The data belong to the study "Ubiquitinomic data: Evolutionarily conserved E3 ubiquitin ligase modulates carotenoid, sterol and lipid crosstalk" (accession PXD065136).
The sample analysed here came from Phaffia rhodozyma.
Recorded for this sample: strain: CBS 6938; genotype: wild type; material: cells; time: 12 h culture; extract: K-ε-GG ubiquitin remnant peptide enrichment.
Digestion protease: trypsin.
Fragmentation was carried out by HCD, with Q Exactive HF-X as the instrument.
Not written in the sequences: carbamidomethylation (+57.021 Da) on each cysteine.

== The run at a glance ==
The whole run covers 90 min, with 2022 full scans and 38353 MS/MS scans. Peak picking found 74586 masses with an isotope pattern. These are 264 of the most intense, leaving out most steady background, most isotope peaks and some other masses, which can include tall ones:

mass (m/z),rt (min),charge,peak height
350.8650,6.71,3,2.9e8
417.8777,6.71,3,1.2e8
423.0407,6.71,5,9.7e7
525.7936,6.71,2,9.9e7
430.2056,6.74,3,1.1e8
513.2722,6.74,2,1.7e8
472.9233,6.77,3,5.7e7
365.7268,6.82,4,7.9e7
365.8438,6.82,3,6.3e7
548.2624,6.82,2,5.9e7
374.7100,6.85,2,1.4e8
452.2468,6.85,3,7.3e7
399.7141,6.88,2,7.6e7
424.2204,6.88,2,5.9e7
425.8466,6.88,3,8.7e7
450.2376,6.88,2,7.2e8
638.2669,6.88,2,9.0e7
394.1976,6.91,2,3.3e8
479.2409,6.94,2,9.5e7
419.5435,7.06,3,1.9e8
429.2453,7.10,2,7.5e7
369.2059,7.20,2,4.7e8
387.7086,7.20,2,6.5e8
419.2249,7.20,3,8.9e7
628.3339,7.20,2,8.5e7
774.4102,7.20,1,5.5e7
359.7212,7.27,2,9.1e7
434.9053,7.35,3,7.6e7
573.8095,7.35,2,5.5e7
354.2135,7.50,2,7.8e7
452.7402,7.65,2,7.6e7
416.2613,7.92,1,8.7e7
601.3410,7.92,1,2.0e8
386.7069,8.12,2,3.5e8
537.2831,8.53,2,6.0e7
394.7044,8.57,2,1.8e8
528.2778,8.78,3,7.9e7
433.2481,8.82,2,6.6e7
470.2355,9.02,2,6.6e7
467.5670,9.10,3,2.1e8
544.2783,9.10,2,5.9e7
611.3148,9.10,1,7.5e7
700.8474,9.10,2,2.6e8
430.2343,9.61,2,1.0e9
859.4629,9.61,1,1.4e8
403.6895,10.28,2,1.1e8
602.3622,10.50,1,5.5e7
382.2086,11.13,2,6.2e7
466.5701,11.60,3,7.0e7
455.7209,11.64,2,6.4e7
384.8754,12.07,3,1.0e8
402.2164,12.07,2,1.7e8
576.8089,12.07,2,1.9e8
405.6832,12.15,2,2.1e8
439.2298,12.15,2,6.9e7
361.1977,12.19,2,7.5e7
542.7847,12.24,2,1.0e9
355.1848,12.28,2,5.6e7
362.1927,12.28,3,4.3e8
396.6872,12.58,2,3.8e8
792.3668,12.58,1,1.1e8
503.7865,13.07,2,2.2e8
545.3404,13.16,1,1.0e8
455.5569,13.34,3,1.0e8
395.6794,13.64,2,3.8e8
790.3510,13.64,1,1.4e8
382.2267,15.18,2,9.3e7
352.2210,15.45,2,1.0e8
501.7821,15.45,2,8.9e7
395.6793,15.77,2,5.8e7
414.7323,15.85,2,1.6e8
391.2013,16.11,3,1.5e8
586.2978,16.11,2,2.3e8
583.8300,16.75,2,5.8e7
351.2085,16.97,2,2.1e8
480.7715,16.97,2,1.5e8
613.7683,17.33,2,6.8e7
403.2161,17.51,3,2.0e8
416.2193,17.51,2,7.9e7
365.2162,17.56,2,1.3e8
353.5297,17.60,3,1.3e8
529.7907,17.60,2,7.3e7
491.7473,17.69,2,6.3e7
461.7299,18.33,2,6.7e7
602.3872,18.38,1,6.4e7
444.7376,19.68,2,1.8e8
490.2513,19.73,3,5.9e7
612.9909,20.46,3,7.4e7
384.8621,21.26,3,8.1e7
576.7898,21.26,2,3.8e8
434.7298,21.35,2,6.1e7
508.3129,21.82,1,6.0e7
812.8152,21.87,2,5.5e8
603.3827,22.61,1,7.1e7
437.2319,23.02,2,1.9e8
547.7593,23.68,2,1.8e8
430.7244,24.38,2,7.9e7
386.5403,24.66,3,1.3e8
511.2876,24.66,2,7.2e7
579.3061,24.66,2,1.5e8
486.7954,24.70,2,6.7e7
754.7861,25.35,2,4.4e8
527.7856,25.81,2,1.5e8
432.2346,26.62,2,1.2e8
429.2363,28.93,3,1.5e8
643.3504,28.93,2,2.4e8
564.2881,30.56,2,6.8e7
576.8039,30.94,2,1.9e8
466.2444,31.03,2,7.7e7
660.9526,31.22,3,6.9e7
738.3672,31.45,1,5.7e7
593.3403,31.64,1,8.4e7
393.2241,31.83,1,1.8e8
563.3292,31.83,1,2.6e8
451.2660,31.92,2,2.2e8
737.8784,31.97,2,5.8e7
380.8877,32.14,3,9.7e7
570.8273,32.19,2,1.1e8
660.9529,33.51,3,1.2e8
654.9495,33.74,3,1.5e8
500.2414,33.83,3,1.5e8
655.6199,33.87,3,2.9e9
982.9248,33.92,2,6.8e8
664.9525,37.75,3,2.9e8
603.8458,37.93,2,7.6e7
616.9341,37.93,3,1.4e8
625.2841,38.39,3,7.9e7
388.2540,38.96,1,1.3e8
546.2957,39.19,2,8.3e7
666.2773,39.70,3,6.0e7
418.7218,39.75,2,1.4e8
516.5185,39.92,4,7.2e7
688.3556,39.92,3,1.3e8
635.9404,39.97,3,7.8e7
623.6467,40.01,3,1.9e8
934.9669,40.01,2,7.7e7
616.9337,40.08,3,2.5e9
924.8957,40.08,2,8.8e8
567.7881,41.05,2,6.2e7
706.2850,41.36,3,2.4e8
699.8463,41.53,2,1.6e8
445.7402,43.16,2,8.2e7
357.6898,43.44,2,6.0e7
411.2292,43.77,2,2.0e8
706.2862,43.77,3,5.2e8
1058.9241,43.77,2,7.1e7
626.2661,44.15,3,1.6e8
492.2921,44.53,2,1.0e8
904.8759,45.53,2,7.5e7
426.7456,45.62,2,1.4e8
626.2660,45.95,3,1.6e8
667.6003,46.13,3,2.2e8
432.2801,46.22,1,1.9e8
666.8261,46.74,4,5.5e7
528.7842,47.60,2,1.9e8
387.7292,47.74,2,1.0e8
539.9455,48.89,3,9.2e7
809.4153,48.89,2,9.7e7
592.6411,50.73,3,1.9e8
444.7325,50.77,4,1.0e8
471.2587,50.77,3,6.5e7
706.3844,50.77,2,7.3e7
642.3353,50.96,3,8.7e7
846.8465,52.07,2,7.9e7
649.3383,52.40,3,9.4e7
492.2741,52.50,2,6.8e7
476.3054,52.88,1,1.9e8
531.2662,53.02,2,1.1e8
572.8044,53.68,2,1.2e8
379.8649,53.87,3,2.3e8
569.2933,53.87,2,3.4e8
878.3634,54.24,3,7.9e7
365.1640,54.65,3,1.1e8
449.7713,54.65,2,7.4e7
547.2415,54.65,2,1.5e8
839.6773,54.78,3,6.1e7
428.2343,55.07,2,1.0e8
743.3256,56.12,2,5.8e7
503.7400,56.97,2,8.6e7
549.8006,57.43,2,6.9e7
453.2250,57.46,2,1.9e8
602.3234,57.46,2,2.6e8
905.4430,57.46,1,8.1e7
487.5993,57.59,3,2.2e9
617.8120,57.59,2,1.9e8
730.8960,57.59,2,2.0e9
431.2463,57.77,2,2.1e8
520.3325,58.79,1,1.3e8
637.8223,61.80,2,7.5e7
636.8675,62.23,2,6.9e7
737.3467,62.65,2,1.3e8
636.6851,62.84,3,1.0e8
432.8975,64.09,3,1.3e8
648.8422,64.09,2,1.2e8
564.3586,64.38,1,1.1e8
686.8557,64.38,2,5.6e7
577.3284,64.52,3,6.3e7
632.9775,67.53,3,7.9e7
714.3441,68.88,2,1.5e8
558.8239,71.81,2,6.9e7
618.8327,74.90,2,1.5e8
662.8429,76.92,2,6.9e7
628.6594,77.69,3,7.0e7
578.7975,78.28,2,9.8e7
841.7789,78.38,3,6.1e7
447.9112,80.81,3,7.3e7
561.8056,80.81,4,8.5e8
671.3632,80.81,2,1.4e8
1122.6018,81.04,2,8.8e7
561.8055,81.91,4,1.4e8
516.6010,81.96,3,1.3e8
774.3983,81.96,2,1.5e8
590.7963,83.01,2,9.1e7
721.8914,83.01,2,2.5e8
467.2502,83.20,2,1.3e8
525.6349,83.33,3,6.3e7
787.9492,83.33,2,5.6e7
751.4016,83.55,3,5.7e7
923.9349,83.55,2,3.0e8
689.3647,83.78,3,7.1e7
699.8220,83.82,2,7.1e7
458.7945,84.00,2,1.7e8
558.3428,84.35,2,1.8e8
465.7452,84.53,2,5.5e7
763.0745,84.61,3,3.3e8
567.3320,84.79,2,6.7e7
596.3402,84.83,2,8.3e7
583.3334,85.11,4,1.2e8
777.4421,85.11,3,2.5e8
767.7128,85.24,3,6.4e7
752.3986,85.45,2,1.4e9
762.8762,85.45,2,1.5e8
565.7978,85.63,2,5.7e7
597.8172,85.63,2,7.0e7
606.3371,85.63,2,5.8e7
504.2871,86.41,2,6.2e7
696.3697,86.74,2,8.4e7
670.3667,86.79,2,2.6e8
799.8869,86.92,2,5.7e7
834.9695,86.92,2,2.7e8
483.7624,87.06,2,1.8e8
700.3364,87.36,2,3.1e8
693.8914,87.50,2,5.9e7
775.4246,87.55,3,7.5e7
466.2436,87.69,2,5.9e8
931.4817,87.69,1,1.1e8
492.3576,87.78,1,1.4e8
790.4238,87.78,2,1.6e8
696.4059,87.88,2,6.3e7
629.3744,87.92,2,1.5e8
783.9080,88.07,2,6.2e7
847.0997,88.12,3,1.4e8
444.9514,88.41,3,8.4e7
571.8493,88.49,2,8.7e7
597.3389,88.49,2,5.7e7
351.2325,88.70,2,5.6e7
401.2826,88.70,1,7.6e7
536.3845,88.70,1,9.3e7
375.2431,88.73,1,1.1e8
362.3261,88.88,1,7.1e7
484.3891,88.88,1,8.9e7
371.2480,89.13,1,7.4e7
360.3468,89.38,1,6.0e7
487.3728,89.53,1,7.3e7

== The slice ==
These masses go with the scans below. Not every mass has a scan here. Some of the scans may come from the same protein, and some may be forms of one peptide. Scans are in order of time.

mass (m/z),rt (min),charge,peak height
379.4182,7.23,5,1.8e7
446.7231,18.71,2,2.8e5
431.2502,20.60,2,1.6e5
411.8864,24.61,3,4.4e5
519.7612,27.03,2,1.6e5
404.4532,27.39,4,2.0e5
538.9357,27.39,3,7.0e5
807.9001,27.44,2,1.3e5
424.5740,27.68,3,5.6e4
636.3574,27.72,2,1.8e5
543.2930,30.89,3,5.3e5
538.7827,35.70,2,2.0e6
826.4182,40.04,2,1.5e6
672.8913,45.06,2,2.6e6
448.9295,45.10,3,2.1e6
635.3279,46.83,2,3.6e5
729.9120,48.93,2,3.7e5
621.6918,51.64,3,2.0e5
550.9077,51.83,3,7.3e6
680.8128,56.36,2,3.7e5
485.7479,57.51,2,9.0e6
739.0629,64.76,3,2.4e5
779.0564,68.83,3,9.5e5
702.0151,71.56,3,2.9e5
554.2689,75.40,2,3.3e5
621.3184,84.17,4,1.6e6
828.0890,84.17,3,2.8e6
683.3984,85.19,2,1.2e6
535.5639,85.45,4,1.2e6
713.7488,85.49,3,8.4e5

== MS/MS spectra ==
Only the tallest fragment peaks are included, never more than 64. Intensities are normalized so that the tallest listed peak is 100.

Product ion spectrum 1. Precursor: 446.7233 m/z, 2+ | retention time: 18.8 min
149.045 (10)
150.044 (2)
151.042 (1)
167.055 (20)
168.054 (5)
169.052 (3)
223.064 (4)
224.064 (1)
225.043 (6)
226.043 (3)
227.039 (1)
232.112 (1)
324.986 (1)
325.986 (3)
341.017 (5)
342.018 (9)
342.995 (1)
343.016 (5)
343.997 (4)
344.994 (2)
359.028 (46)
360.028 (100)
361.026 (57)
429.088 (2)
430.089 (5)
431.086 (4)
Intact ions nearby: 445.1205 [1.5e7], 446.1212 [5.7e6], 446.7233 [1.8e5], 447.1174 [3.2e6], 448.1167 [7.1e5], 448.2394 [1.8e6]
Explained peaks: {"a_2": 232.112}
Match: CVVMANAK
Match probability: 0.60
Source protein: mannose-1-phosphate guanylyltransferase (A0A0F7SRK3, Phaffia rhodozyma), if the peptide is right

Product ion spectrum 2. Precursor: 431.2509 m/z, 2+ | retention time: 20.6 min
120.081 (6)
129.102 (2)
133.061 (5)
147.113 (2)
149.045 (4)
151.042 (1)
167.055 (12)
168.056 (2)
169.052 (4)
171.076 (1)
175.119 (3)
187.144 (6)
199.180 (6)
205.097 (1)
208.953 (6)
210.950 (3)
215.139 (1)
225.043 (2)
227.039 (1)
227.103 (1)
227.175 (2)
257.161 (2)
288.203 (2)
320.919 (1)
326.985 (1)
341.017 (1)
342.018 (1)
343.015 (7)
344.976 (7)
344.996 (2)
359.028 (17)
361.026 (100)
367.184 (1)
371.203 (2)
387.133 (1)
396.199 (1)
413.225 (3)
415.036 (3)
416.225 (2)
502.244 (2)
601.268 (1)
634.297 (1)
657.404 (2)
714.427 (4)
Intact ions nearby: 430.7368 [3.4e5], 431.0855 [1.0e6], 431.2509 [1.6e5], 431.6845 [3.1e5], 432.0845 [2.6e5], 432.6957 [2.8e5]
Explained peaks: {"imm. F": 120.081, "y_7": 714.427, "y_1": 147.113, "y_6": 657.404, "y_1-H2O": 129.102, "b_2": 205.097}
Match: FGGSLRPK
Match probability: 0.90
Source protein: DUF7704 domain-containing protein (A0A0F7SSI8, Phaffia rhodozyma)

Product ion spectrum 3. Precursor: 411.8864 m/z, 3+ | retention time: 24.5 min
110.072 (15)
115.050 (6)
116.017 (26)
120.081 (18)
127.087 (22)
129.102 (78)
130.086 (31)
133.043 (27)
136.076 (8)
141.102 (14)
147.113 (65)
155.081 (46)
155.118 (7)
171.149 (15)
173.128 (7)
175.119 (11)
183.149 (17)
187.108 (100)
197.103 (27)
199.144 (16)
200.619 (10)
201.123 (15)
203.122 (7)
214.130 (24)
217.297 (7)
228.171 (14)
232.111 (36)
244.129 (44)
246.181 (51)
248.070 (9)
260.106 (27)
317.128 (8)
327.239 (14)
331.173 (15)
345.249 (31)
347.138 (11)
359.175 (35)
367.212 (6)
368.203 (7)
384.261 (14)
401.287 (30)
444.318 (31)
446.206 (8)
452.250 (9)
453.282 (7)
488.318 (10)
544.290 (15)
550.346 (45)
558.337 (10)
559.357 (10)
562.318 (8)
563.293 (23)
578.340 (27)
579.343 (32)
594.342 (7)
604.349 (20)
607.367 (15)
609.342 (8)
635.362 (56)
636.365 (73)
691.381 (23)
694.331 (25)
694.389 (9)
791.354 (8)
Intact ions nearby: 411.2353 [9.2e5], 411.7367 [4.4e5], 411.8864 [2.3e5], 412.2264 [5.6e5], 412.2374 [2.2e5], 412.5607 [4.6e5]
Explained peaks: {"y_1-H2O": 129.102, "y_1": 147.113, "y_2": 246.181, "a_2": 232.111, "b_3": 359.175, "y_1-NH3": 130.086, "a_1": 133.043, "b_2": 260.106, "y_2-H2O": 228.171, "y_4": 559.357, "y_3": 488.318, "int. MAN": 317.128}
Match: CVVMANAK[+114.0429]VK
Match probability: 0.90
Source protein: mannose-1-phosphate guanylyltransferase (A0A0F7SRK3, Phaffia rhodozyma)

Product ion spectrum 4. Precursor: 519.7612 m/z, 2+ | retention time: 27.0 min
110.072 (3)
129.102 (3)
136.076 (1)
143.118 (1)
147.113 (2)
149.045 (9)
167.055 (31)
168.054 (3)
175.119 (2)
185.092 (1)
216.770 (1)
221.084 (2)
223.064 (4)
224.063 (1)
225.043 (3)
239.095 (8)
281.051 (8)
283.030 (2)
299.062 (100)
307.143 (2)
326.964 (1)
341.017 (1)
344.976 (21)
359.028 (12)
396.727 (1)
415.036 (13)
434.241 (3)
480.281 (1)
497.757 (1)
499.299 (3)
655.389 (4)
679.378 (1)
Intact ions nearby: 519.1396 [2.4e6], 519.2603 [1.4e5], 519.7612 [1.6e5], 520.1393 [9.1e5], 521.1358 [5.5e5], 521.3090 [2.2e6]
Explained peaks: {"y_1-H2O": 129.102, "y_1": 147.113, "y_4": 480.281, "imm. Y": 136.076, "y_6": 679.378}
Match: ETEAQYGIK
Match probability: 0.55
Source protein: mannose-1-phosphate guanylyltransferase (A0A0F7SRK3, Phaffia rhodozyma), if the peptide is right

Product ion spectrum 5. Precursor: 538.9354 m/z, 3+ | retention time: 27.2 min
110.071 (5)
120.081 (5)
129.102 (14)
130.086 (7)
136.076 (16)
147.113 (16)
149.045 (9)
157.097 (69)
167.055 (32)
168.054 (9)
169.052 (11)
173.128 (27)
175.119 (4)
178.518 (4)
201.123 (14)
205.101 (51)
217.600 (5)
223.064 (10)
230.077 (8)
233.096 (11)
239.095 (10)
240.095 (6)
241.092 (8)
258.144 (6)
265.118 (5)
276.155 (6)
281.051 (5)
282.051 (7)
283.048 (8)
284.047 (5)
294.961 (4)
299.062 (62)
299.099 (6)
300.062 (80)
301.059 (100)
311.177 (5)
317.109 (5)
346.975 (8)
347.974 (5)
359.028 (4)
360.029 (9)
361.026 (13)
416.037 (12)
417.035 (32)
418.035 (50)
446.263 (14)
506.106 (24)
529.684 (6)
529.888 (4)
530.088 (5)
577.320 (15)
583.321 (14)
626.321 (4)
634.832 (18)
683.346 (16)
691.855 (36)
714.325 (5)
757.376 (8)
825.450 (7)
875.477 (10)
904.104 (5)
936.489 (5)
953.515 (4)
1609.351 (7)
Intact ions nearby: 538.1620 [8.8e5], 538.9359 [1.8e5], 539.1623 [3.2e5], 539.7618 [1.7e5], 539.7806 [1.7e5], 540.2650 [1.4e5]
Explained peaks: {"a_2": 205.101, "y_11²⁺": 691.855, "y_10²⁺": 634.832, "y_1": 147.113, "y_11-NH3²⁺": 683.346, "y_9²⁺": 577.320, "y_4": 446.263, "y_1-H2O": 129.102, "y_5": 583.321, "b_2": 233.096, "y_12²⁺": 757.376, "y_1-NH3": 130.086, "y_6": 825.450, "y_2": 276.155, "y_2-H2O": 258.144, "int. NDS-H2O": 299.099, "int. NDS": 317.109, "y_7-NH3": 936.489, "imm. H": 110.071, "y_7": 953.515, "y_10-NH3²⁺": 626.321}
Match: TMNDSLQK[+114.0429]HGLEK
Match probability: 0.99
Source protein: Putative fluoride ion transporter CrcB (A0A0F7STM8, Phaffia rhodozyma)

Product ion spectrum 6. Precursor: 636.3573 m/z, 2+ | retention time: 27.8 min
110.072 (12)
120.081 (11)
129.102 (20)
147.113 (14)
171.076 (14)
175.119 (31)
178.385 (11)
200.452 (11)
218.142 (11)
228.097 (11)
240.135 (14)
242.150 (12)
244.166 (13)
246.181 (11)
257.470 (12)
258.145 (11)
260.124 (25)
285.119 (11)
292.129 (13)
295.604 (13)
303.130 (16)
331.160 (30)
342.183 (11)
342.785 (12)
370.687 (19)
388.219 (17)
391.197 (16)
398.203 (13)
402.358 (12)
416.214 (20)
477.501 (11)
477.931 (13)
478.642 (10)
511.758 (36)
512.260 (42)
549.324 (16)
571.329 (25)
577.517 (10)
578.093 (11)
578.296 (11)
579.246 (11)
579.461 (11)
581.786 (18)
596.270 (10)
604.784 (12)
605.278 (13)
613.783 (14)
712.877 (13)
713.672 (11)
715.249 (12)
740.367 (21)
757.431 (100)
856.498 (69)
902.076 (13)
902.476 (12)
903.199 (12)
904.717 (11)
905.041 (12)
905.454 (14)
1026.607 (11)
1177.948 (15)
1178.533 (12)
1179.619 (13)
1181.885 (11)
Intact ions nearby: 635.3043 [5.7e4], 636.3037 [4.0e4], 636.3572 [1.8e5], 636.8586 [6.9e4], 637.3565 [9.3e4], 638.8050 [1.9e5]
Explained peaks: {"y_7": 757.431, "y_8": 856.498, "y_5": 571.329, "b_5": 416.214, "y_1-H2O": 129.102, "a_5": 388.219, "b_4": 303.130, "y_11²⁺": 549.324, "y_1": 147.113, "y_2": 244.166, "b_5-H2O": 398.203, "int. AGL": 242.150, "b_3-H2O": 228.097, "b_4-H2O": 285.119, "y_10": 1026.607}
Match: SSAGLVSVGNRPK
Match probability: 0.99
Source protein: GATA-4/5/6 transcription factors (A0A0F7SYU6, Phaffia rhodozyma)

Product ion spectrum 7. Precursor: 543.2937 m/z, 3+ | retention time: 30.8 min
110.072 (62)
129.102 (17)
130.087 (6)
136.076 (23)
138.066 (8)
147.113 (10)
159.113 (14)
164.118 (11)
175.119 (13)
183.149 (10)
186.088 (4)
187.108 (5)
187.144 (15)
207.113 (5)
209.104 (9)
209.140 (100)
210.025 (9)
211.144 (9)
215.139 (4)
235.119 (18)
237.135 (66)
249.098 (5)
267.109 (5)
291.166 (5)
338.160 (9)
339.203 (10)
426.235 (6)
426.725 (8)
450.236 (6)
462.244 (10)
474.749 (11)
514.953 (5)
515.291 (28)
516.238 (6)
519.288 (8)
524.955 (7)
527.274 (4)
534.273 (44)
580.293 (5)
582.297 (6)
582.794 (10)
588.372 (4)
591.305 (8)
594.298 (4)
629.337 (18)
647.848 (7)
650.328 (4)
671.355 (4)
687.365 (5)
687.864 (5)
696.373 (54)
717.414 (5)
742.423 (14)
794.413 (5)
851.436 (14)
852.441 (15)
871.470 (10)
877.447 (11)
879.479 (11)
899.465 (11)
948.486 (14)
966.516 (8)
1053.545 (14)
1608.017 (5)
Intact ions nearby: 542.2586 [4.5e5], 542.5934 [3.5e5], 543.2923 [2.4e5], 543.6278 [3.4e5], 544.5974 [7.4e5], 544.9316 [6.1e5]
Explained peaks: {"a_2": 209.140, "b_2": 237.135, "imm. H": 110.072, "y_13²⁺": 696.373, "y_5": 515.291, "y_6": 629.337, "y_7": 742.423, "y_10": 1053.545, "y_1": 175.119, "y_9-H2O²⁺": 474.749, "y_8": 879.479, "int. PLQ": 339.203, "int. HLNP": 462.244, "int. PL-CO": 183.149, "y_11-NH3²⁺": 582.794, "int. PL": 211.144, "y_9": 966.516, "y_11²⁺": 591.305, "y_12²⁺": 647.848, "int. PLQS": 426.235, "y_11-H2O²⁺": 582.297, "y_13-NH3²⁺": 687.864, "y_13-H2O²⁺": 687.365, "int. PLQSSH": 650.328, "y_10²⁺": 527.274}
Match: HVPLQSSHLNPATAR
Match probability: 0.99
Source protein: Uncharacterized protein (A0A0F7SVV8, Phaffia rhodozyma)

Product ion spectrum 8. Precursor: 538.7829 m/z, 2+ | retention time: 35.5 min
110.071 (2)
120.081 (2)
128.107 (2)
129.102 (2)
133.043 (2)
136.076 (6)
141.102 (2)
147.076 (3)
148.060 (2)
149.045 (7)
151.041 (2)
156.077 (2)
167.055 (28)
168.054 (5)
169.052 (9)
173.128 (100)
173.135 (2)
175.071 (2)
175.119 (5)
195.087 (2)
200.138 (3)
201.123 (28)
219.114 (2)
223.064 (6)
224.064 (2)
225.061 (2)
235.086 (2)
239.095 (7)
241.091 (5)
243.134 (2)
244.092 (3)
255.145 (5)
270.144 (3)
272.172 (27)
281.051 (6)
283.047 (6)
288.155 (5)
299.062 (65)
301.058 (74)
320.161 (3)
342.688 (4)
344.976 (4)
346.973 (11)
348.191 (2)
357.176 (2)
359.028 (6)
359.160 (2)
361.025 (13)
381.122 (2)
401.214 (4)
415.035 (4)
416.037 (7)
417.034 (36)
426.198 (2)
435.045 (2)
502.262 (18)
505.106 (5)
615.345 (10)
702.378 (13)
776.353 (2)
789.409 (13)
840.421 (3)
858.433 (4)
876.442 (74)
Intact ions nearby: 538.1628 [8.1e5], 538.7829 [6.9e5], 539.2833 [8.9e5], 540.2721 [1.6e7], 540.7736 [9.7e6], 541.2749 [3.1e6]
Explained peaks: {"a_2": 173.128, "y_8": 876.442, "b_2": 201.123, "y_2": 272.172, "y_4": 502.262, "y_6": 702.378, "y_7": 789.409, "y_5": 615.345, "b_3": 288.155, "y_2-NH3": 255.145, "y_1": 175.119, "y_8-H2O": 858.433, "y_6-H2O²⁺": 342.688, "y_3": 401.214, "b_3-H2O": 270.144, "int. SS-CO": 147.076, "b_4-H2O": 357.176, "int. SS": 175.071}
Match: SISSSITEPR
Match probability: 0.99
Source protein: mannose-1-phosphate guanylyltransferase (A0A0F7SRK3, Phaffia rhodozyma)

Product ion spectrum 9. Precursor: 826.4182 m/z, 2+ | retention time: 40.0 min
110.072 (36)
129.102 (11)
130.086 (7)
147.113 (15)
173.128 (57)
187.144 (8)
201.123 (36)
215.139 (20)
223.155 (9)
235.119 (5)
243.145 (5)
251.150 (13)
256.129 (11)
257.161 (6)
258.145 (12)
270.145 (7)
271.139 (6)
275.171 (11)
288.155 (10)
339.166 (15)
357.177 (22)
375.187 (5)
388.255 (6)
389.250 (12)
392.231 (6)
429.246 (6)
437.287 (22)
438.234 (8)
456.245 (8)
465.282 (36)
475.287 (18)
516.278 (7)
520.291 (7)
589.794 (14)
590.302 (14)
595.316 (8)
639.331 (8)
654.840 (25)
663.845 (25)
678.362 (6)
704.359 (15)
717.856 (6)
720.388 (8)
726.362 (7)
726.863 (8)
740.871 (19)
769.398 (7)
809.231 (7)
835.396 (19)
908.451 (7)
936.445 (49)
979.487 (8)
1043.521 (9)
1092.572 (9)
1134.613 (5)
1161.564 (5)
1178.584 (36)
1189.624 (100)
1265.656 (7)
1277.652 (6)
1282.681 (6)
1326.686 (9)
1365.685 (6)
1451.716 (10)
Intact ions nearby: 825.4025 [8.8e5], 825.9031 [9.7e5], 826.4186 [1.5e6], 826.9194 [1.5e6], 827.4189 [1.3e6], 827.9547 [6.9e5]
Explained peaks: {"a_2": 173.128, "y_8": 936.445, "y_9": 1178.584, "b_2": 201.123, "b_4-H2O": 357.177, "y_7": 835.396, "y_4": 475.287, "y_6": 704.359, "y_1": 147.113, "y_9²⁺": 589.794, "y_2-NH3": 258.145, "y_1-H2O": 129.102, "y_2": 275.171, "b_3": 288.155, "y_12": 1451.716, "y_10²⁺": 639.331, "b_5-H2O": 456.245, "y_12²⁺ isotope": 726.863, "y_1-NH3": 130.086, "y_12²⁺": 726.362, "int. SSVK[+114.0429]": 516.278, "b_3-H2O": 270.145, "y_10": 1277.652, "y_2-H2O": 257.161, "int. SVK[+114.0429]": 429.246, "y_3": 388.255, "y_9-NH3": 1161.564, "b_4": 375.187}
Match: SISSVK[+114.0429]TMNDSLQK
Match probability: 0.99
Source protein: Putative fluoride ion transporter CrcB (A0A0F7STM8, Phaffia rhodozyma)

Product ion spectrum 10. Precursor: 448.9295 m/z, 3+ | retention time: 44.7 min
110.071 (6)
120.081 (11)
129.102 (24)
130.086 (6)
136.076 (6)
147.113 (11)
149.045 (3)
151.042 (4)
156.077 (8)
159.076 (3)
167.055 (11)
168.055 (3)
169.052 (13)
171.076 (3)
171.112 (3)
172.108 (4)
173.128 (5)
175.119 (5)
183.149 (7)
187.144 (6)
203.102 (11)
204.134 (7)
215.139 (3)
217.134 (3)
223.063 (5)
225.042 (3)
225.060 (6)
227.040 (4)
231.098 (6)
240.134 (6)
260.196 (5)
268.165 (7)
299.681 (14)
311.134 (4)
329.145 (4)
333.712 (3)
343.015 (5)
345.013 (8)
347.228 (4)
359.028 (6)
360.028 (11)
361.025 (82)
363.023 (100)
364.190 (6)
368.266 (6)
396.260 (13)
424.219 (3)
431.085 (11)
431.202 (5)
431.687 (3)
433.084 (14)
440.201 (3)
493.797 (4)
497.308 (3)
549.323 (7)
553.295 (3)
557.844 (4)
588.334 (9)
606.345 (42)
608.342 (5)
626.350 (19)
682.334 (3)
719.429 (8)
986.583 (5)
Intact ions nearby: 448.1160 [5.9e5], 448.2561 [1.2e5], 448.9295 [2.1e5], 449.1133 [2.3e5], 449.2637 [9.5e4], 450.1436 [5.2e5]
Explained peaks: {"y_6": 606.345, "y_1-H2O": 129.102, "b_6": 626.350, "int. KPGL": 396.260, "a_2": 203.102, "y_1": 147.113, "y_6-H2O": 588.334, "y_7": 719.429, "y_5": 549.323, "int. PGL": 268.165, "b_2": 231.098, "y_1-NH3": 130.086, "b_6-H2O": 608.342, "y_2": 260.196, "y_10": 986.583, "y_10²⁺": 493.797, "y_3": 347.228, "y_11²⁺": 557.844}
Match: TEKPGLLGTTSIK
Match probability: 0.99
Source protein: Glutathione peroxidase (A0A0F7SFK9, Phaffia rhodozyma)

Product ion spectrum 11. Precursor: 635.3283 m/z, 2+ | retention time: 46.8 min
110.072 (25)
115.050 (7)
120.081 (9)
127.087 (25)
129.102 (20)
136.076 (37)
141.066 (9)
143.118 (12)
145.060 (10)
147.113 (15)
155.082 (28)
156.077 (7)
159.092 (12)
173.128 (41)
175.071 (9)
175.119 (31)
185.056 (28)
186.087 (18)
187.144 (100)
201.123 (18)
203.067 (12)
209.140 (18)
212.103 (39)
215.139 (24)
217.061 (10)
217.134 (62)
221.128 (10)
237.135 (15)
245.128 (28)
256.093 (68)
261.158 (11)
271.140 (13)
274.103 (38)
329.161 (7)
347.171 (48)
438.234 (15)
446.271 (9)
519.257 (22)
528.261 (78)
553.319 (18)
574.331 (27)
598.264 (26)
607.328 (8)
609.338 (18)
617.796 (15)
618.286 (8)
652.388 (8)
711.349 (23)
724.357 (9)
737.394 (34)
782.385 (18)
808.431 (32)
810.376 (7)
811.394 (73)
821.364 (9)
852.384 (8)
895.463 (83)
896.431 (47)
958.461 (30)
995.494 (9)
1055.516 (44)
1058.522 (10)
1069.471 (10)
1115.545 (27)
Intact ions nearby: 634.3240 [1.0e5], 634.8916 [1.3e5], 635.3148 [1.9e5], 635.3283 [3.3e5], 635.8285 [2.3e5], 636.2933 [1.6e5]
Explained peaks: {"a_2": 187.144, "y_8²⁺": 528.261, "y_6": 811.394, "y_8": 1055.516, "imm. Y": 136.076, "y_7": 958.461, "b_2": 215.139, "y_8-H2O²⁺": 519.257, "y_1-H2O": 129.102, "y_4": 609.338, "y_1": 147.113, "y_5": 724.357, "imm. F": 120.081, "y_3": 446.271, "int. PFSDYK[+114.0429]": 852.384}
Match: TIPFSDYK[+114.0429]GK
Match probability: 0.98
Source protein: Glutathione peroxidase (A0A0F7SFK9, Phaffia rhodozyma)

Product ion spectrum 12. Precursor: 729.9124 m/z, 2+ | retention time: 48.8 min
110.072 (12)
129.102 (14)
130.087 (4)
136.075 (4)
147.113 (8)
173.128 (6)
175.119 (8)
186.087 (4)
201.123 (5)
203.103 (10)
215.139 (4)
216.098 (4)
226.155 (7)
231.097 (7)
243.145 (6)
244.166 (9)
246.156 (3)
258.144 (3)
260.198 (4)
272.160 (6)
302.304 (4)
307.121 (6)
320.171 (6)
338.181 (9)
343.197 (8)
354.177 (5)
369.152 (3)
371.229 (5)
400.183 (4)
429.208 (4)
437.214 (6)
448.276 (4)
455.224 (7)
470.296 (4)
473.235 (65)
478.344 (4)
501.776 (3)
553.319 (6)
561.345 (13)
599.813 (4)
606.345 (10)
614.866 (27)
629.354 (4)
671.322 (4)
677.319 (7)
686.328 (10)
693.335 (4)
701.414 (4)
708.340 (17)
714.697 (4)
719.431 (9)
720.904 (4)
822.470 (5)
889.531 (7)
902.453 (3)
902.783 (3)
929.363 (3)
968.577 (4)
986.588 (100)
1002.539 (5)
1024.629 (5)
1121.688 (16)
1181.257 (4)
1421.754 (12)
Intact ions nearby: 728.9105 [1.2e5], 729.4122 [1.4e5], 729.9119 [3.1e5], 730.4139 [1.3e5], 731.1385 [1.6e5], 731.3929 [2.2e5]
Relative to scan 10, this peptide measures about 114.04 Da heavier. Shared peaks include that scan's b_2, y_1, y_2, y_6, y_7 and y_10. Shifted by that mass, divided by the ion's charge: scan 10's y_11²⁺ to 614.866.
Explained peaks: {"y_10": 986.588, "b_3": 473.235, "y_11²⁺": 614.866, "y_1-H2O": 129.102, "a_2": 203.103, "y_6": 606.345, "y_7": 719.431, "y_1": 147.113, "b_2": 231.097, "y_9": 889.531, "b_3-H2O": 455.224, "int. SI-CO": 173.128, "int. LGT": 272.160, "int. SI": 201.123, "y_1-NH3": 130.087, "precursor-H2O²⁺": 720.904, "y_2": 260.198, "y_4": 448.276, "y_10-H2O": 968.577, "y_7-H2O": 701.414}
Match: TEK[+114.0429]PGLLGTTSIK
Match probability: 0.99
Source protein: Glutathione peroxidase (A0A0F7SFK9, Phaffia rhodozyma)

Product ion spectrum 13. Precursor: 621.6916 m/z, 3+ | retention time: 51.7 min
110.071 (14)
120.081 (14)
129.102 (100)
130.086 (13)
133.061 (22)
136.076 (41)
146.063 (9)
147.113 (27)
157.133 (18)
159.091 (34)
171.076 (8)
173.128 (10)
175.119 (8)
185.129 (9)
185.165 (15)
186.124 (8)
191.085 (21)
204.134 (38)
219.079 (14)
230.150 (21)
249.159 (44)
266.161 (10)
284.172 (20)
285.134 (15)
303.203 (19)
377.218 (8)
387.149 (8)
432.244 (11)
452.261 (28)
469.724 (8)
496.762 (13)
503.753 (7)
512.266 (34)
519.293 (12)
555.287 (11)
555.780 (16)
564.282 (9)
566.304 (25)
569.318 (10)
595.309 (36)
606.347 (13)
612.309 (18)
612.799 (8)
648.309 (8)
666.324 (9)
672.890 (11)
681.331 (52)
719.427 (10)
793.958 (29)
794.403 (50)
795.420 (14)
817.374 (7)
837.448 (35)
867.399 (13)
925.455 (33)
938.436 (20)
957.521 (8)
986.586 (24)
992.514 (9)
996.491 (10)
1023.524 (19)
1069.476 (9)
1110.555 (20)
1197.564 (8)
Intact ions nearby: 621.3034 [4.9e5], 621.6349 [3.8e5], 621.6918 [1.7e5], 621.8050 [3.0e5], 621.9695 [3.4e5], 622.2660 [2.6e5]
Compared with scan 12, this peptide measures about 404.24 Da heavier. Shared peaks include that scan's y_1, y_6, y_7 and y_10.
Explained peaks: {"y_1-H2O": 129.102, "a_2": 249.159, "imm. Y": 136.076, "y_14²⁺": 793.958, "y_1": 147.113, "y_10": 986.586, "y_6": 606.347, "y_1-NH3": 130.086, "b_3": 519.293, "y_13²⁺": 672.890, "y_5-H2O²⁺": 266.161, "y_7": 719.427}
Match: YLK[+114.0429]TEKPGLLGTTSIK
Match probability: 0.90
Source protein: Glutathione peroxidase (A0A0F7SFK9, Phaffia rhodozyma)
Further peaks fit a co-eluting peptide: TKFTGMSNAMLDNPAHK (3+, m/z 621.64): b_2 230.150, y_2 284.172, b_3 377.218, y_4 452.261, y_5 566.304, b_6 666.324, y_6 681.331, b_8 867.399, y_8 925.455, b_9 938.436, y_9 996.491, b_10 1069.476, y_11 1197.564

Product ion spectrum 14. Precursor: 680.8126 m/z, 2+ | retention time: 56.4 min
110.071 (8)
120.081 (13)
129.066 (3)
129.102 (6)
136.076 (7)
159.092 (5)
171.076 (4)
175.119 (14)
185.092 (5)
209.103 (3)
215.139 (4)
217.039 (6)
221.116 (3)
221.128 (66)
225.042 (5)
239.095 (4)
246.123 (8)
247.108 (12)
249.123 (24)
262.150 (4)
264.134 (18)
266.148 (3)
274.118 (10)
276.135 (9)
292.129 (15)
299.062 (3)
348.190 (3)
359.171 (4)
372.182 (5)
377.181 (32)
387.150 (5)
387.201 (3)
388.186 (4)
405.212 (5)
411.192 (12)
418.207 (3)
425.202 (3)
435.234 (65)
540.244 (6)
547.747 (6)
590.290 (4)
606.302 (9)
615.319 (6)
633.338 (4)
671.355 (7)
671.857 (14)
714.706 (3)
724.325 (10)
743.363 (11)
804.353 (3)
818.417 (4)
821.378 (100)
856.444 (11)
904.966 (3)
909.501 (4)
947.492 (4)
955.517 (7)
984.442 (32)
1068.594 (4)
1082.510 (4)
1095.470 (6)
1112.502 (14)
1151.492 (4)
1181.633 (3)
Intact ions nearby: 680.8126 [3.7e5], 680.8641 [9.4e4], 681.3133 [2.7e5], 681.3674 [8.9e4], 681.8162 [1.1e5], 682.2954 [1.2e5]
Explained peaks: {"y_7": 821.378, "a_2": 221.128, "y_3": 435.234, "b_3": 377.181, "y_8": 984.442, "b_2": 249.123, "int. QY-CO": 264.134, "int. QY": 292.129, "y_1": 175.119, "y_9": 1112.502, "imm. F": 120.081, "y_7²⁺": 411.192, "b_6": 724.325, "int. FQ": 276.135, "imm. Y": 136.076, "b_4": 540.244, "y_9-NH3": 1095.470, "y_9-H2O²⁺": 547.747, "int. PSSD": 387.150, "int. PS": 185.092, "b_3-H2O": 359.171, "y_3-NH3": 418.207, "y_7-NH3": 804.353}
Match: TFQYPSSDPYR
Match probability: 0.99
Source protein: GATA-4/5/6 transcription factors (A0A0F7SYU6, Phaffia rhodozyma)

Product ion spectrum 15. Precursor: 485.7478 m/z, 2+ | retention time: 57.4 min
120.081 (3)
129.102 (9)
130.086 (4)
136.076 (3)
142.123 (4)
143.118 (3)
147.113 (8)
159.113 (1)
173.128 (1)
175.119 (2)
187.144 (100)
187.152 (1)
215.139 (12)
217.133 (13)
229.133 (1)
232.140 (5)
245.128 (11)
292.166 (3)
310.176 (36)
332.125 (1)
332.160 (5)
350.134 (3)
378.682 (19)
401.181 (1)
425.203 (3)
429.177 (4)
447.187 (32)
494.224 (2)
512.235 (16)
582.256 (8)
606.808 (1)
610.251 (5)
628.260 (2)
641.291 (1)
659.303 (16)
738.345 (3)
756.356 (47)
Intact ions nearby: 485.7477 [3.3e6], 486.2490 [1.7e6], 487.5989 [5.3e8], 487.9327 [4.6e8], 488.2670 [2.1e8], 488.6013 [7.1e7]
Against scan 11, this peptide measures about 299.16 Da lighter. Recurring here: scan 11's b_2 and y_1. Moved by the same mass: scan 11's y_4 to 310.176 (y_2 here), y_5 to 425.203 (y_3 here), y_6 to 512.235 (y_4 here), y_7 to 659.303 (y_5 here), y_8 to 756.356 (y_6 here).
Explained peaks: {"a_2": 187.144, "y_6": 756.356, "y_2": 310.176, "int. PFSD": 447.187, "y_6²⁺": 378.682, "y_5": 659.303, "y_4": 512.235, "int. PF-CO": 217.133, "b_2": 215.139, "int. PF": 245.128, "y_1-H2O": 129.102, "y_1": 147.113, "int. PFSDY": 610.251, "int. PFS": 332.160, "y_1-NH3": 130.086, "y_3": 425.203, "y_2-H2O": 292.166, "imm. Y": 136.076, "y_6-H2O": 738.345, "int. FSD": 350.134, "imm. F": 120.081, "y_4-H2O": 494.224, "y_5-H2O": 641.291, "int. FSD-H2O": 332.125}
Match: TIPFSDYK
Match probability: 0.99
Source protein: Glutathione peroxidase (A0A0F7SFK9, Phaffia rhodozyma)

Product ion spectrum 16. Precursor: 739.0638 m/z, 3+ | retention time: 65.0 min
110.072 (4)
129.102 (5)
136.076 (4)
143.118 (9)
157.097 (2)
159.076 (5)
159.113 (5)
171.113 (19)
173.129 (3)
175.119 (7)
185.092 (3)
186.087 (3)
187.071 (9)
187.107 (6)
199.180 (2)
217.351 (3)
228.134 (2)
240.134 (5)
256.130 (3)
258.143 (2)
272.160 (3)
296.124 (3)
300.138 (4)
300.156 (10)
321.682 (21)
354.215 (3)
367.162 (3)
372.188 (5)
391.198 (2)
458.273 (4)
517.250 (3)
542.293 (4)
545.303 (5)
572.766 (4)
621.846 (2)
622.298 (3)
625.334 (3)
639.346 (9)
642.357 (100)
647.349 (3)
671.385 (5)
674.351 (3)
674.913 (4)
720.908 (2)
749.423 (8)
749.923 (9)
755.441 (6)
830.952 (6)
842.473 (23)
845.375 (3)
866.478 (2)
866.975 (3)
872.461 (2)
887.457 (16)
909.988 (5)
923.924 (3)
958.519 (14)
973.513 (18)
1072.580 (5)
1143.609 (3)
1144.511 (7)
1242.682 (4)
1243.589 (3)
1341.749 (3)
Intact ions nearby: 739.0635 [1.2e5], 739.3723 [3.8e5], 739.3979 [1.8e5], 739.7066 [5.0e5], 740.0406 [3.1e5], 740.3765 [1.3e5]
Explained peaks: {"b_2": 171.113, "y_8": 887.457, "y_18²⁺": 958.519, "b_3": 300.156, "y_14²⁺ isotope": 749.923, "a_2": 143.118, "y_18³⁺": 639.346, "y_14²⁺": 749.423, "y_1": 175.119, "y_15²⁺": 830.952, "y_12²⁺": 671.385, "y_17²⁺": 909.988, "b_11": 1072.580, "imm. Y": 136.076, "y_11": 1242.682, "y_12": 1341.749, "y_10": 1143.609, "y_16²⁺ isotope": 866.975, "int. QKP": 354.215, "int. PSA": 256.130, "a_3": 272.160, "y_13²⁺": 720.908, "int. AYGV": 391.198, "y_11²⁺": 621.846, "y_16²⁺": 866.478}
Match: VAEPSAYGVVVQKPNSSVIDR
Match probability: 0.99
Source protein: mannose-1-phosphate guanylyltransferase (A0A0F7SRK3, Phaffia rhodozyma)

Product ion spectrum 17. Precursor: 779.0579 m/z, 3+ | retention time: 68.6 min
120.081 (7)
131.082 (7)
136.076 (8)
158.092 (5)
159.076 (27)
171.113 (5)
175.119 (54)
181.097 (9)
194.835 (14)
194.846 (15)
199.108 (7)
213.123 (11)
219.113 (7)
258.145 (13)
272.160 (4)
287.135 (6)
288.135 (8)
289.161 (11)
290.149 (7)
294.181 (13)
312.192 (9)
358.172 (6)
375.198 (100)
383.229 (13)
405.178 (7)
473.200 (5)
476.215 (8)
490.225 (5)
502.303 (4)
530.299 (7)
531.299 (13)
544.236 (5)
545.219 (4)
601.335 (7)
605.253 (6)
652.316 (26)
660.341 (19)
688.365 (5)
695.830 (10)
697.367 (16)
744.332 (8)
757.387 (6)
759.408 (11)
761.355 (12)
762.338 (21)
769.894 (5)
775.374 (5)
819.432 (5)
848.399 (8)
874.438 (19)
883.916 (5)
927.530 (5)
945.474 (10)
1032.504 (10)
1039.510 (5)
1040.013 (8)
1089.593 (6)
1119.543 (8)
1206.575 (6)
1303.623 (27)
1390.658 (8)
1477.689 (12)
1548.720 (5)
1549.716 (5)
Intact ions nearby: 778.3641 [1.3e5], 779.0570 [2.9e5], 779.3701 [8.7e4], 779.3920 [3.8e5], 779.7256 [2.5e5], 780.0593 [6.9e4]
Explained peaks: {"y_1": 175.119, "y_12": 1303.623, "b_2": 159.076, "y_12²⁺": 652.316, "y_5": 660.341, "y_7": 874.438, "y_4": 531.299, "b_3": 258.145, "int. PTL-H2O": 294.181, "int. PTLA": 383.229, "y_14": 1477.689, "y_3": 289.161, "y_6": 759.408, "y_8": 945.474, "y_9": 1032.504, "y_13²⁺": 695.830, "int. PTL": 312.192, "int. PT-H2O": 181.097, "y_16²⁺": 848.399, "y_20²⁺ isotope": 1040.013, "y_10": 1119.543, "imm. F": 120.081, "int. AF": 219.113, "int. PTLAFA": 601.335, "int. PT": 199.108, "int. AFA": 290.149, "int. PTLAF": 530.299, "a_2": 131.082, "y_11": 1206.575, "int. AV": 171.113, "y_1-NH3": 158.092, "y_15 isotope": 1549.716, "y_20²⁺": 1039.510, "y_17²⁺": 883.916, "y_15": 1548.720, "int. PSSSAD": 545.219}
Match: SAVPTLAFASSPSSSADVEK[+114.0429]GGR
Match probability: 0.99
Source protein: Putative fluoride ion transporter CrcB (A0A0F7STM8, Phaffia rhodozyma)

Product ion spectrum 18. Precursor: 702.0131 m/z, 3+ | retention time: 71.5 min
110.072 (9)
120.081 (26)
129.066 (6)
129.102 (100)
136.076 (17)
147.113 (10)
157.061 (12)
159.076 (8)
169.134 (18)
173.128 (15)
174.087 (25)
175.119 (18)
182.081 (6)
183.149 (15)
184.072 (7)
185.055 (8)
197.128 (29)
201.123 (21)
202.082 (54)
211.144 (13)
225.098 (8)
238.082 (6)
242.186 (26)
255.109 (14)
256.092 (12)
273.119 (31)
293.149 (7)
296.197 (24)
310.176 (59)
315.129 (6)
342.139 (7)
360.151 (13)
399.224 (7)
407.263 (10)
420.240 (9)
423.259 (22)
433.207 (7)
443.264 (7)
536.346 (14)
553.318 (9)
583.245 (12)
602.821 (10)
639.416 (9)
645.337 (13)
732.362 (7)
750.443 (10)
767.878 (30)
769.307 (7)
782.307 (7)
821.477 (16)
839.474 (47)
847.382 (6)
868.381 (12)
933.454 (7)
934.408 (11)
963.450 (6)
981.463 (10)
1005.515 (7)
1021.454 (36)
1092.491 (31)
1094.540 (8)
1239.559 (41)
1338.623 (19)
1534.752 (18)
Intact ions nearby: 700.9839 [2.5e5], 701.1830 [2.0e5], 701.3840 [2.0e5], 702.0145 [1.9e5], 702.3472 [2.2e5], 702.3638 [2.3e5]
Explained peaks: {"b_2": 202.082, "y_10": 1239.559, "y_8": 1021.454, "b_3": 273.119, "y_9": 1092.491, "y_13²⁺": 767.878, "imm. F": 120.081, "a_2": 174.087, "int. PVV": 296.197, "y_11": 1338.623, "y_1": 175.119, "y_13": 1534.752, "b_3-H2O": 255.109, "b_4": 360.151, "b_3-NH3": 256.092, "int. PLPV": 407.263, "b_2-NH3": 185.055, "b_2-H2O": 184.072, "b_4-H2O": 342.139, "y_5": 732.362, "int. PVVF": 443.264, "y_6": 847.382}
Match: NSASPLPVVFASSDEK[+114.0429]ADR
Match probability: 0.99
Source protein: Putative fluoride ion transporter CrcB (A0A0F7STM8, Phaffia rhodozyma)

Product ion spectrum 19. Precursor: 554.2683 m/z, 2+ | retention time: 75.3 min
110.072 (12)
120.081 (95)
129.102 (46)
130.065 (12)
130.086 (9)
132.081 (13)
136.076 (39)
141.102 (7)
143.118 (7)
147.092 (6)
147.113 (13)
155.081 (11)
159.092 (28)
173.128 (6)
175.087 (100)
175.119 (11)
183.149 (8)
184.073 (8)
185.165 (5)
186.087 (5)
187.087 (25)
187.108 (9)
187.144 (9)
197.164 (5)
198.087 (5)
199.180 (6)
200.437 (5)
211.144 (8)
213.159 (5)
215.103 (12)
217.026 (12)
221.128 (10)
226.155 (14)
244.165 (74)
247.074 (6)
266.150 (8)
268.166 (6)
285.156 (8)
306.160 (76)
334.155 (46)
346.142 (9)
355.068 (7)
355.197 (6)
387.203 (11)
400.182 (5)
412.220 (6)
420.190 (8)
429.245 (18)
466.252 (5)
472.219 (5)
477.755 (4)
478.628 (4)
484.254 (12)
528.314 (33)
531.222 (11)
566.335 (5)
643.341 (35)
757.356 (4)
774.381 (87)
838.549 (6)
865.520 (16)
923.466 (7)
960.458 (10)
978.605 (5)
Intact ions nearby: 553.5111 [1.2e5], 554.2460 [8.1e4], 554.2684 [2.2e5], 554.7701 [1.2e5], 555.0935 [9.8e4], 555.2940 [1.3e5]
Explained peaks: {"imm. F": 120.081, "y_7": 774.381, "a_2": 306.160, "y_2": 244.165, "b_2": 334.155, "y_1-H2O": 129.102, "y_6": 643.341, "y_5": 528.314, "imm. W": 159.092, "y_4": 429.245, "y_2-H2O": 226.155, "y_1": 147.113, "int. DV": 215.103, "y_8": 960.458, "y_1-NH3": 130.086, "int. MDV": 346.142, "int. DV-CO": 187.108, "int. VGQ": 285.156, "int. MD": 247.074, "y_3-NH3": 355.197, "y_4-NH3": 412.220, "y_8-NH3²⁺": 472.219, "int. DVGQ": 400.182, "int. GQ": 186.087, "y_7-NH3": 757.356}
Match: FWMDVGQPK
Match probability: 0.99
Source protein: mannose-1-phosphate guanylyltransferase (A0A0F7SRK3, Phaffia rhodozyma)

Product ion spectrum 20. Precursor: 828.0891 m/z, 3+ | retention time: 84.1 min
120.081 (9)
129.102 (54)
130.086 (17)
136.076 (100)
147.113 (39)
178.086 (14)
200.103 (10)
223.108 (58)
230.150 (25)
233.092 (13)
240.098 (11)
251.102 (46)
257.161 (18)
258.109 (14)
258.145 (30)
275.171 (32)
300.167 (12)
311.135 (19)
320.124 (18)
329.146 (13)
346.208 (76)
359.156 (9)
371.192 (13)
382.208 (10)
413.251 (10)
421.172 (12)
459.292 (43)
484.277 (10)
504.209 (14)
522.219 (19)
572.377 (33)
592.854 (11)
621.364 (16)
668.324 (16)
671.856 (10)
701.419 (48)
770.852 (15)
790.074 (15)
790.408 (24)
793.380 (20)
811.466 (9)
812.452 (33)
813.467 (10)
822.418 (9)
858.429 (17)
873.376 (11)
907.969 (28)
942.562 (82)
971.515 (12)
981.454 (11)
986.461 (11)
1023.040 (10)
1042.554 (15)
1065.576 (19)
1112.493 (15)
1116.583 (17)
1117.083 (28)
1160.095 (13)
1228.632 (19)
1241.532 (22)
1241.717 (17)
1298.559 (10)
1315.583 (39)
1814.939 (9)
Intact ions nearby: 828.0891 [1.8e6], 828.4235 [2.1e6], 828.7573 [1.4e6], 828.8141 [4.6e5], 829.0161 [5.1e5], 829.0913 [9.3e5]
Explained peaks: {"imm. Y": 136.076, "y_8": 942.562, "y_3": 346.208, "a_2": 223.108, "y_1-H2O": 129.102, "y_6": 701.419, "b_2": 251.102, "y_4": 459.292, "y_1": 147.113, "y_5": 572.377, "y_7-NH3": 812.452, "y_2": 275.171, "y_2-NH3": 258.145, "y_15²⁺": 907.969, "y_19²⁺ isotope": 1117.083, "y_4²⁺": 230.150, "b_11": 1241.532, "b_5-H2O": 522.219, "b_3-H2O": 320.124, "y_2-H2O": 257.161, "y_10": 1241.717, "y_19²⁺": 1116.583, "y_1-NH3": 130.086, "y_10²⁺": 621.364, "b_6": 668.324, "b_10": 1112.493, "b_13²⁺": 770.852, "int. QE": 258.109, "int. IQE": 371.192, "y_20²⁺": 1160.095, "b_2-H2O": 233.092, "b_4-H2O": 421.172, "int. GK[+114.0429]": 300.167, "int. QE-H2O": 240.098, "b_9": 981.454, "y_9²⁺": 592.854, "int. AQ": 200.103, "int. GK[+114.0429]I": 413.251, "b_12": 1298.559, "int. IQEL": 484.277, "y_7-H2O": 811.466, "y_15": 1814.939, "precursor-NH3³⁺": 822.418}
Match: YSSTTKPESMEGK[+114.0429]IQELLAQK
Match probability: 0.99
Source protein: Glutathione peroxidase (A0A0F7SFK9, Phaffia rhodozyma)

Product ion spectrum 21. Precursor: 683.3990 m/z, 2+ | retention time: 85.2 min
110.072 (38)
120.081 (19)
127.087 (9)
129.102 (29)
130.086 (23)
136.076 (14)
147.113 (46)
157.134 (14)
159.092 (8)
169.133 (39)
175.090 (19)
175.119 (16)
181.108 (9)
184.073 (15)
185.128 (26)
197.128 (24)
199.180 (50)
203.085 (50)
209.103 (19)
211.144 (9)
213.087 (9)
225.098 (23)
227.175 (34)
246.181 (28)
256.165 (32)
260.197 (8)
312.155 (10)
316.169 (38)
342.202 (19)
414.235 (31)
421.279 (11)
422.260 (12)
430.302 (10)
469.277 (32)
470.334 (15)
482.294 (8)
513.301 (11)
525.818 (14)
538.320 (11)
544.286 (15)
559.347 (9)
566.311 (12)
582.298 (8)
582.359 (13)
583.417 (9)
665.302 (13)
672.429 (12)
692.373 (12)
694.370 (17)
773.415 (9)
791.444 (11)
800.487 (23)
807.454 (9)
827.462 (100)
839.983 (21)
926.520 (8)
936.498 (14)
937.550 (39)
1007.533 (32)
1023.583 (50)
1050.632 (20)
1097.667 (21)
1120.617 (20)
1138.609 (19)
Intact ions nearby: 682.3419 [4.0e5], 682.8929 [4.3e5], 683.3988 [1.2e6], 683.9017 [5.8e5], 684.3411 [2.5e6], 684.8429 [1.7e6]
Explained peaks: {"b_2": 203.085, "y_1": 147.113, "y_8": 937.550, "imm. H": 110.072, "b_3": 316.169, "b_9": 1007.533, "y_8²⁺": 469.277, "y_1-H2O": 129.102, "y_2": 246.181, "y_1-NH3": 130.086, "y_7": 800.487, "y_9": 1050.632, "b_10": 1120.617, "a_2": 175.090, "b_6": 694.370, "y_9²⁺": 525.818, "b_8": 936.498, "y_10²⁺": 582.359, "y_6": 672.429, "b_5": 566.311, "a_5": 538.320, "y_4": 430.302, "y_5": 559.347, "b_7": 807.454}
Match: AMILHQIEALVK
Match probability: 0.99
Source protein: mannose-1-phosphate guanylyltransferase (A0A0F7SRK3, Phaffia rhodozyma)

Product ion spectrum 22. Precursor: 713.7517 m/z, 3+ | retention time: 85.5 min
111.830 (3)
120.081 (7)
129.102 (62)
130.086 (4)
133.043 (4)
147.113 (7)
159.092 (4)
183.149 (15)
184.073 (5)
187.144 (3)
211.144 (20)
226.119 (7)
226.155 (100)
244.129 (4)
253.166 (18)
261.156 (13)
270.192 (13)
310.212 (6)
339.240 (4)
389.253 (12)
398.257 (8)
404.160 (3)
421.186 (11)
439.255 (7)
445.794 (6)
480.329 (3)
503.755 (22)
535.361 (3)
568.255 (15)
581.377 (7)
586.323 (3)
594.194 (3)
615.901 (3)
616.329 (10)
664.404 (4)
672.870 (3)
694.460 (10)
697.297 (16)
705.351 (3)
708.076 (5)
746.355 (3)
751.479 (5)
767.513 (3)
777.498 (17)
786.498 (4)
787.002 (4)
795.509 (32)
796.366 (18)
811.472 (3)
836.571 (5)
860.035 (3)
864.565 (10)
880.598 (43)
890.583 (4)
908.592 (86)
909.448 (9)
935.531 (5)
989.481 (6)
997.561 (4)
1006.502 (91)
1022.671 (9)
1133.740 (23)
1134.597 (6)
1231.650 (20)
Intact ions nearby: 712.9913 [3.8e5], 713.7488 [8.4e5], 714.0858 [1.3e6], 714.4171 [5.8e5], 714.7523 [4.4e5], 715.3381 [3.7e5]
Explained peaks: {"int. PK": 226.155, "y_8": 1006.502, "b_8": 908.592, "y_1-H2O": 129.102, "a_8": 880.598, "b_7": 795.509, "b_10": 1133.740, "y_8²⁺": 503.755, "int. PL": 211.144, "y_10": 1231.650, "y_6": 796.366, "b_2-NH3": 253.166, "b_7-H2O": 777.498, "y_5": 697.297, "int. PL-CO": 183.149, "y_4": 568.255, "y_2": 261.156, "b_2": 270.192, "b_7-H2O²⁺": 389.253, "y_3": 421.186, "b_6": 694.460, "y_10²⁺": 616.329, "y_7": 909.448, "b_7²⁺": 398.257, "y_1": 147.113, "imm. F": 120.081, "int. PLVE": 439.255, "b_5": 581.377, "y_9": 1134.597, "int. PLV": 310.212, "y_8-NH3": 989.481, "b_8-H2O²⁺": 445.794, "y_16²⁺": 935.531, "precursor-NH3³⁺": 708.076, "imm. C(cam)": 133.043, "int. PKPLVE": 664.404, "y_1-NH3": 130.086, "b_14²⁺ isotope": 787.002, "y_2-NH3": 244.129, "b_8-H2O": 890.583, "int. LPK": 339.240, "b_14²⁺": 786.498, "int. PLVEF": 586.323, "int. PKPLV": 535.361, "b_15²⁺": 860.035, "b_11²⁺": 615.901, "int. PLVEFC": 746.355, "a_7": 767.513, "y_3-NH3": 404.160, "y_11²⁺": 672.870, "b_4": 480.329}
Match: LRPLTLTLPKPLVEFCNK
Match probability: 0.99
Source protein: mannose-1-phosphate guanylyltransferase (A0A0F7SRK3, Phaffia rhodozyma)

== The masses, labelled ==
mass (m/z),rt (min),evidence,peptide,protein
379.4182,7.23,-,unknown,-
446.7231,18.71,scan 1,CVVMANAK (uncertain),"mannose-1-phosphate guanylyltransferase (A0A0F7SRK3), if the peptide is right"
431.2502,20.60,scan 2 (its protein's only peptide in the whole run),FGGSLRPK,DUF7704 domain-containing protein (A0A0F7SSI8) (rests on one peptide)
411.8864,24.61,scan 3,CVVMANAK[+114.0429]VK,mannose-1-phosphate guanylyltransferase (A0A0F7SRK3)
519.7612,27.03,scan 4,ETEAQYGIK (uncertain),"mannose-1-phosphate guanylyltransferase (A0A0F7SRK3), if the peptide is right"
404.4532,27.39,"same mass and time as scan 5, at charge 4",TMNDSLQK[+114.0429]HGLEK,Putative fluoride ion transporter CrcB (A0A0F7STM8)
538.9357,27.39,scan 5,TMNDSLQK[+114.0429]HGLEK,Putative fluoride ion transporter CrcB (A0A0F7STM8)
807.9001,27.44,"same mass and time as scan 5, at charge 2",TMNDSLQK[+114.0429]HGLEK,Putative fluoride ion transporter CrcB (A0A0F7STM8)
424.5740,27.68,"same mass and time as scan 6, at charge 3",SSAGLVSVGNRPK,GATA-4/5/6 transcription factors (A0A0F7SYU6)
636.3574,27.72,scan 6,SSAGLVSVGNRPK,GATA-4/5/6 transcription factors (A0A0F7SYU6)
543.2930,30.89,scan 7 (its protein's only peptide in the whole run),HVPLQSSHLNPATAR,Uncharacterized protein (A0A0F7SVV8) (rests on one peptide)
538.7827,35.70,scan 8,SISSSITEPR,mannose-1-phosphate guanylyltransferase (A0A0F7SRK3)
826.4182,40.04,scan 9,SISSVK[+114.0429]TMNDSLQK,Putative fluoride ion transporter CrcB (A0A0F7STM8)
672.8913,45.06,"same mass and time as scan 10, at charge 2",TEKPGLLGTTSIK,Glutathione peroxidase (A0A0F7SFK9)
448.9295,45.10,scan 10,TEKPGLLGTTSIK,Glutathione peroxidase (A0A0F7SFK9)
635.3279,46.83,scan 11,TIPFSDYK[+114.0429]GK,Glutathione peroxidase (A0A0F7SFK9)
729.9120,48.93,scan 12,TEK[+114.0429]PGLLGTTSIK,Glutathione peroxidase (A0A0F7SFK9)
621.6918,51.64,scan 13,YLK[+114.0429]TEKPGLLGTTSIK,Glutathione peroxidase (A0A0F7SFK9)
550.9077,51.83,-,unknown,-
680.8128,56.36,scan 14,TFQYPSSDPYR,GATA-4/5/6 transcription factors (A0A0F7SYU6)
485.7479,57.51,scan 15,TIPFSDYK,Glutathione peroxidase (A0A0F7SFK9)
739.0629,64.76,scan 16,VAEPSAYGVVVQKPNSSVIDR,mannose-1-phosphate guanylyltransferase (A0A0F7SRK3)
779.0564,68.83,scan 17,SAVPTLAFASSPSSSADVEK[+114.0429]GGR,Putative fluoride ion transporter CrcB (A0A0F7STM8)
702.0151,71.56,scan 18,NSASPLPVVFASSDEK[+114.0429]ADR,Putative fluoride ion transporter CrcB (A0A0F7STM8)
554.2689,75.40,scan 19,FWMDVGQPK,mannose-1-phosphate guanylyltransferase (A0A0F7SRK3)
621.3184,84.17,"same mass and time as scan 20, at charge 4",YSSTTKPESMEGK[+114.0429]IQELLAQK,Glutathione peroxidase (A0A0F7SFK9)
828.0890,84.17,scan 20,YSSTTKPESMEGK[+114.0429]IQELLAQK,Glutathione peroxidase (A0A0F7SFK9)
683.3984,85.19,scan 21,AMILHQIEALVK,mannose-1-phosphate guanylyltransferase (A0A0F7SRK3)
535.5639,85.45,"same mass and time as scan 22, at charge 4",LRPLTLTLPKPLVEFCNK,mannose-1-phosphate guanylyltransferase (A0A0F7SRK3)
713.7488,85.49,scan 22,LRPLTLTLPKPLVEFCNK,mannose-1-phosphate guanylyltransferase (A0A0F7SRK3)

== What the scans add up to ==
- Scans 3, 8, 16, 19, 21 and 22: 6 peptides of mannose-1-phosphate guanylyltransferase (A0A0F7SRK3, Phaffia rhodozyma). These scans cover residues 14-43, 167-187, 244-252, 321-330 and 380-389 of its 392 residues. Scans 1 and 4 may belong here too.
- Scans 5, 9, 17 and 18: 4 peptides of Putative fluoride ion transporter CrcB (A0A0F7STM8, Phaffia rhodozyma). These scans cover residues 442-460 and 467-508 of its 860 residues.
- Scans 6 and 14: 2 peptides of GATA-4/5/6 transcription factors (A0A0F7SYU6, Phaffia rhodozyma). These scans cover residues 1056-1066 and 1434-1446 of its 1514 residues.
- Scans 10, 11, 12, 13, 15 and 20: 5 peptides of Glutathione peroxidase (A0A0F7SFK9, Phaffia rhodozyma). These scans cover residues 20-29, 113-128 and 146-166 of its 166 residues.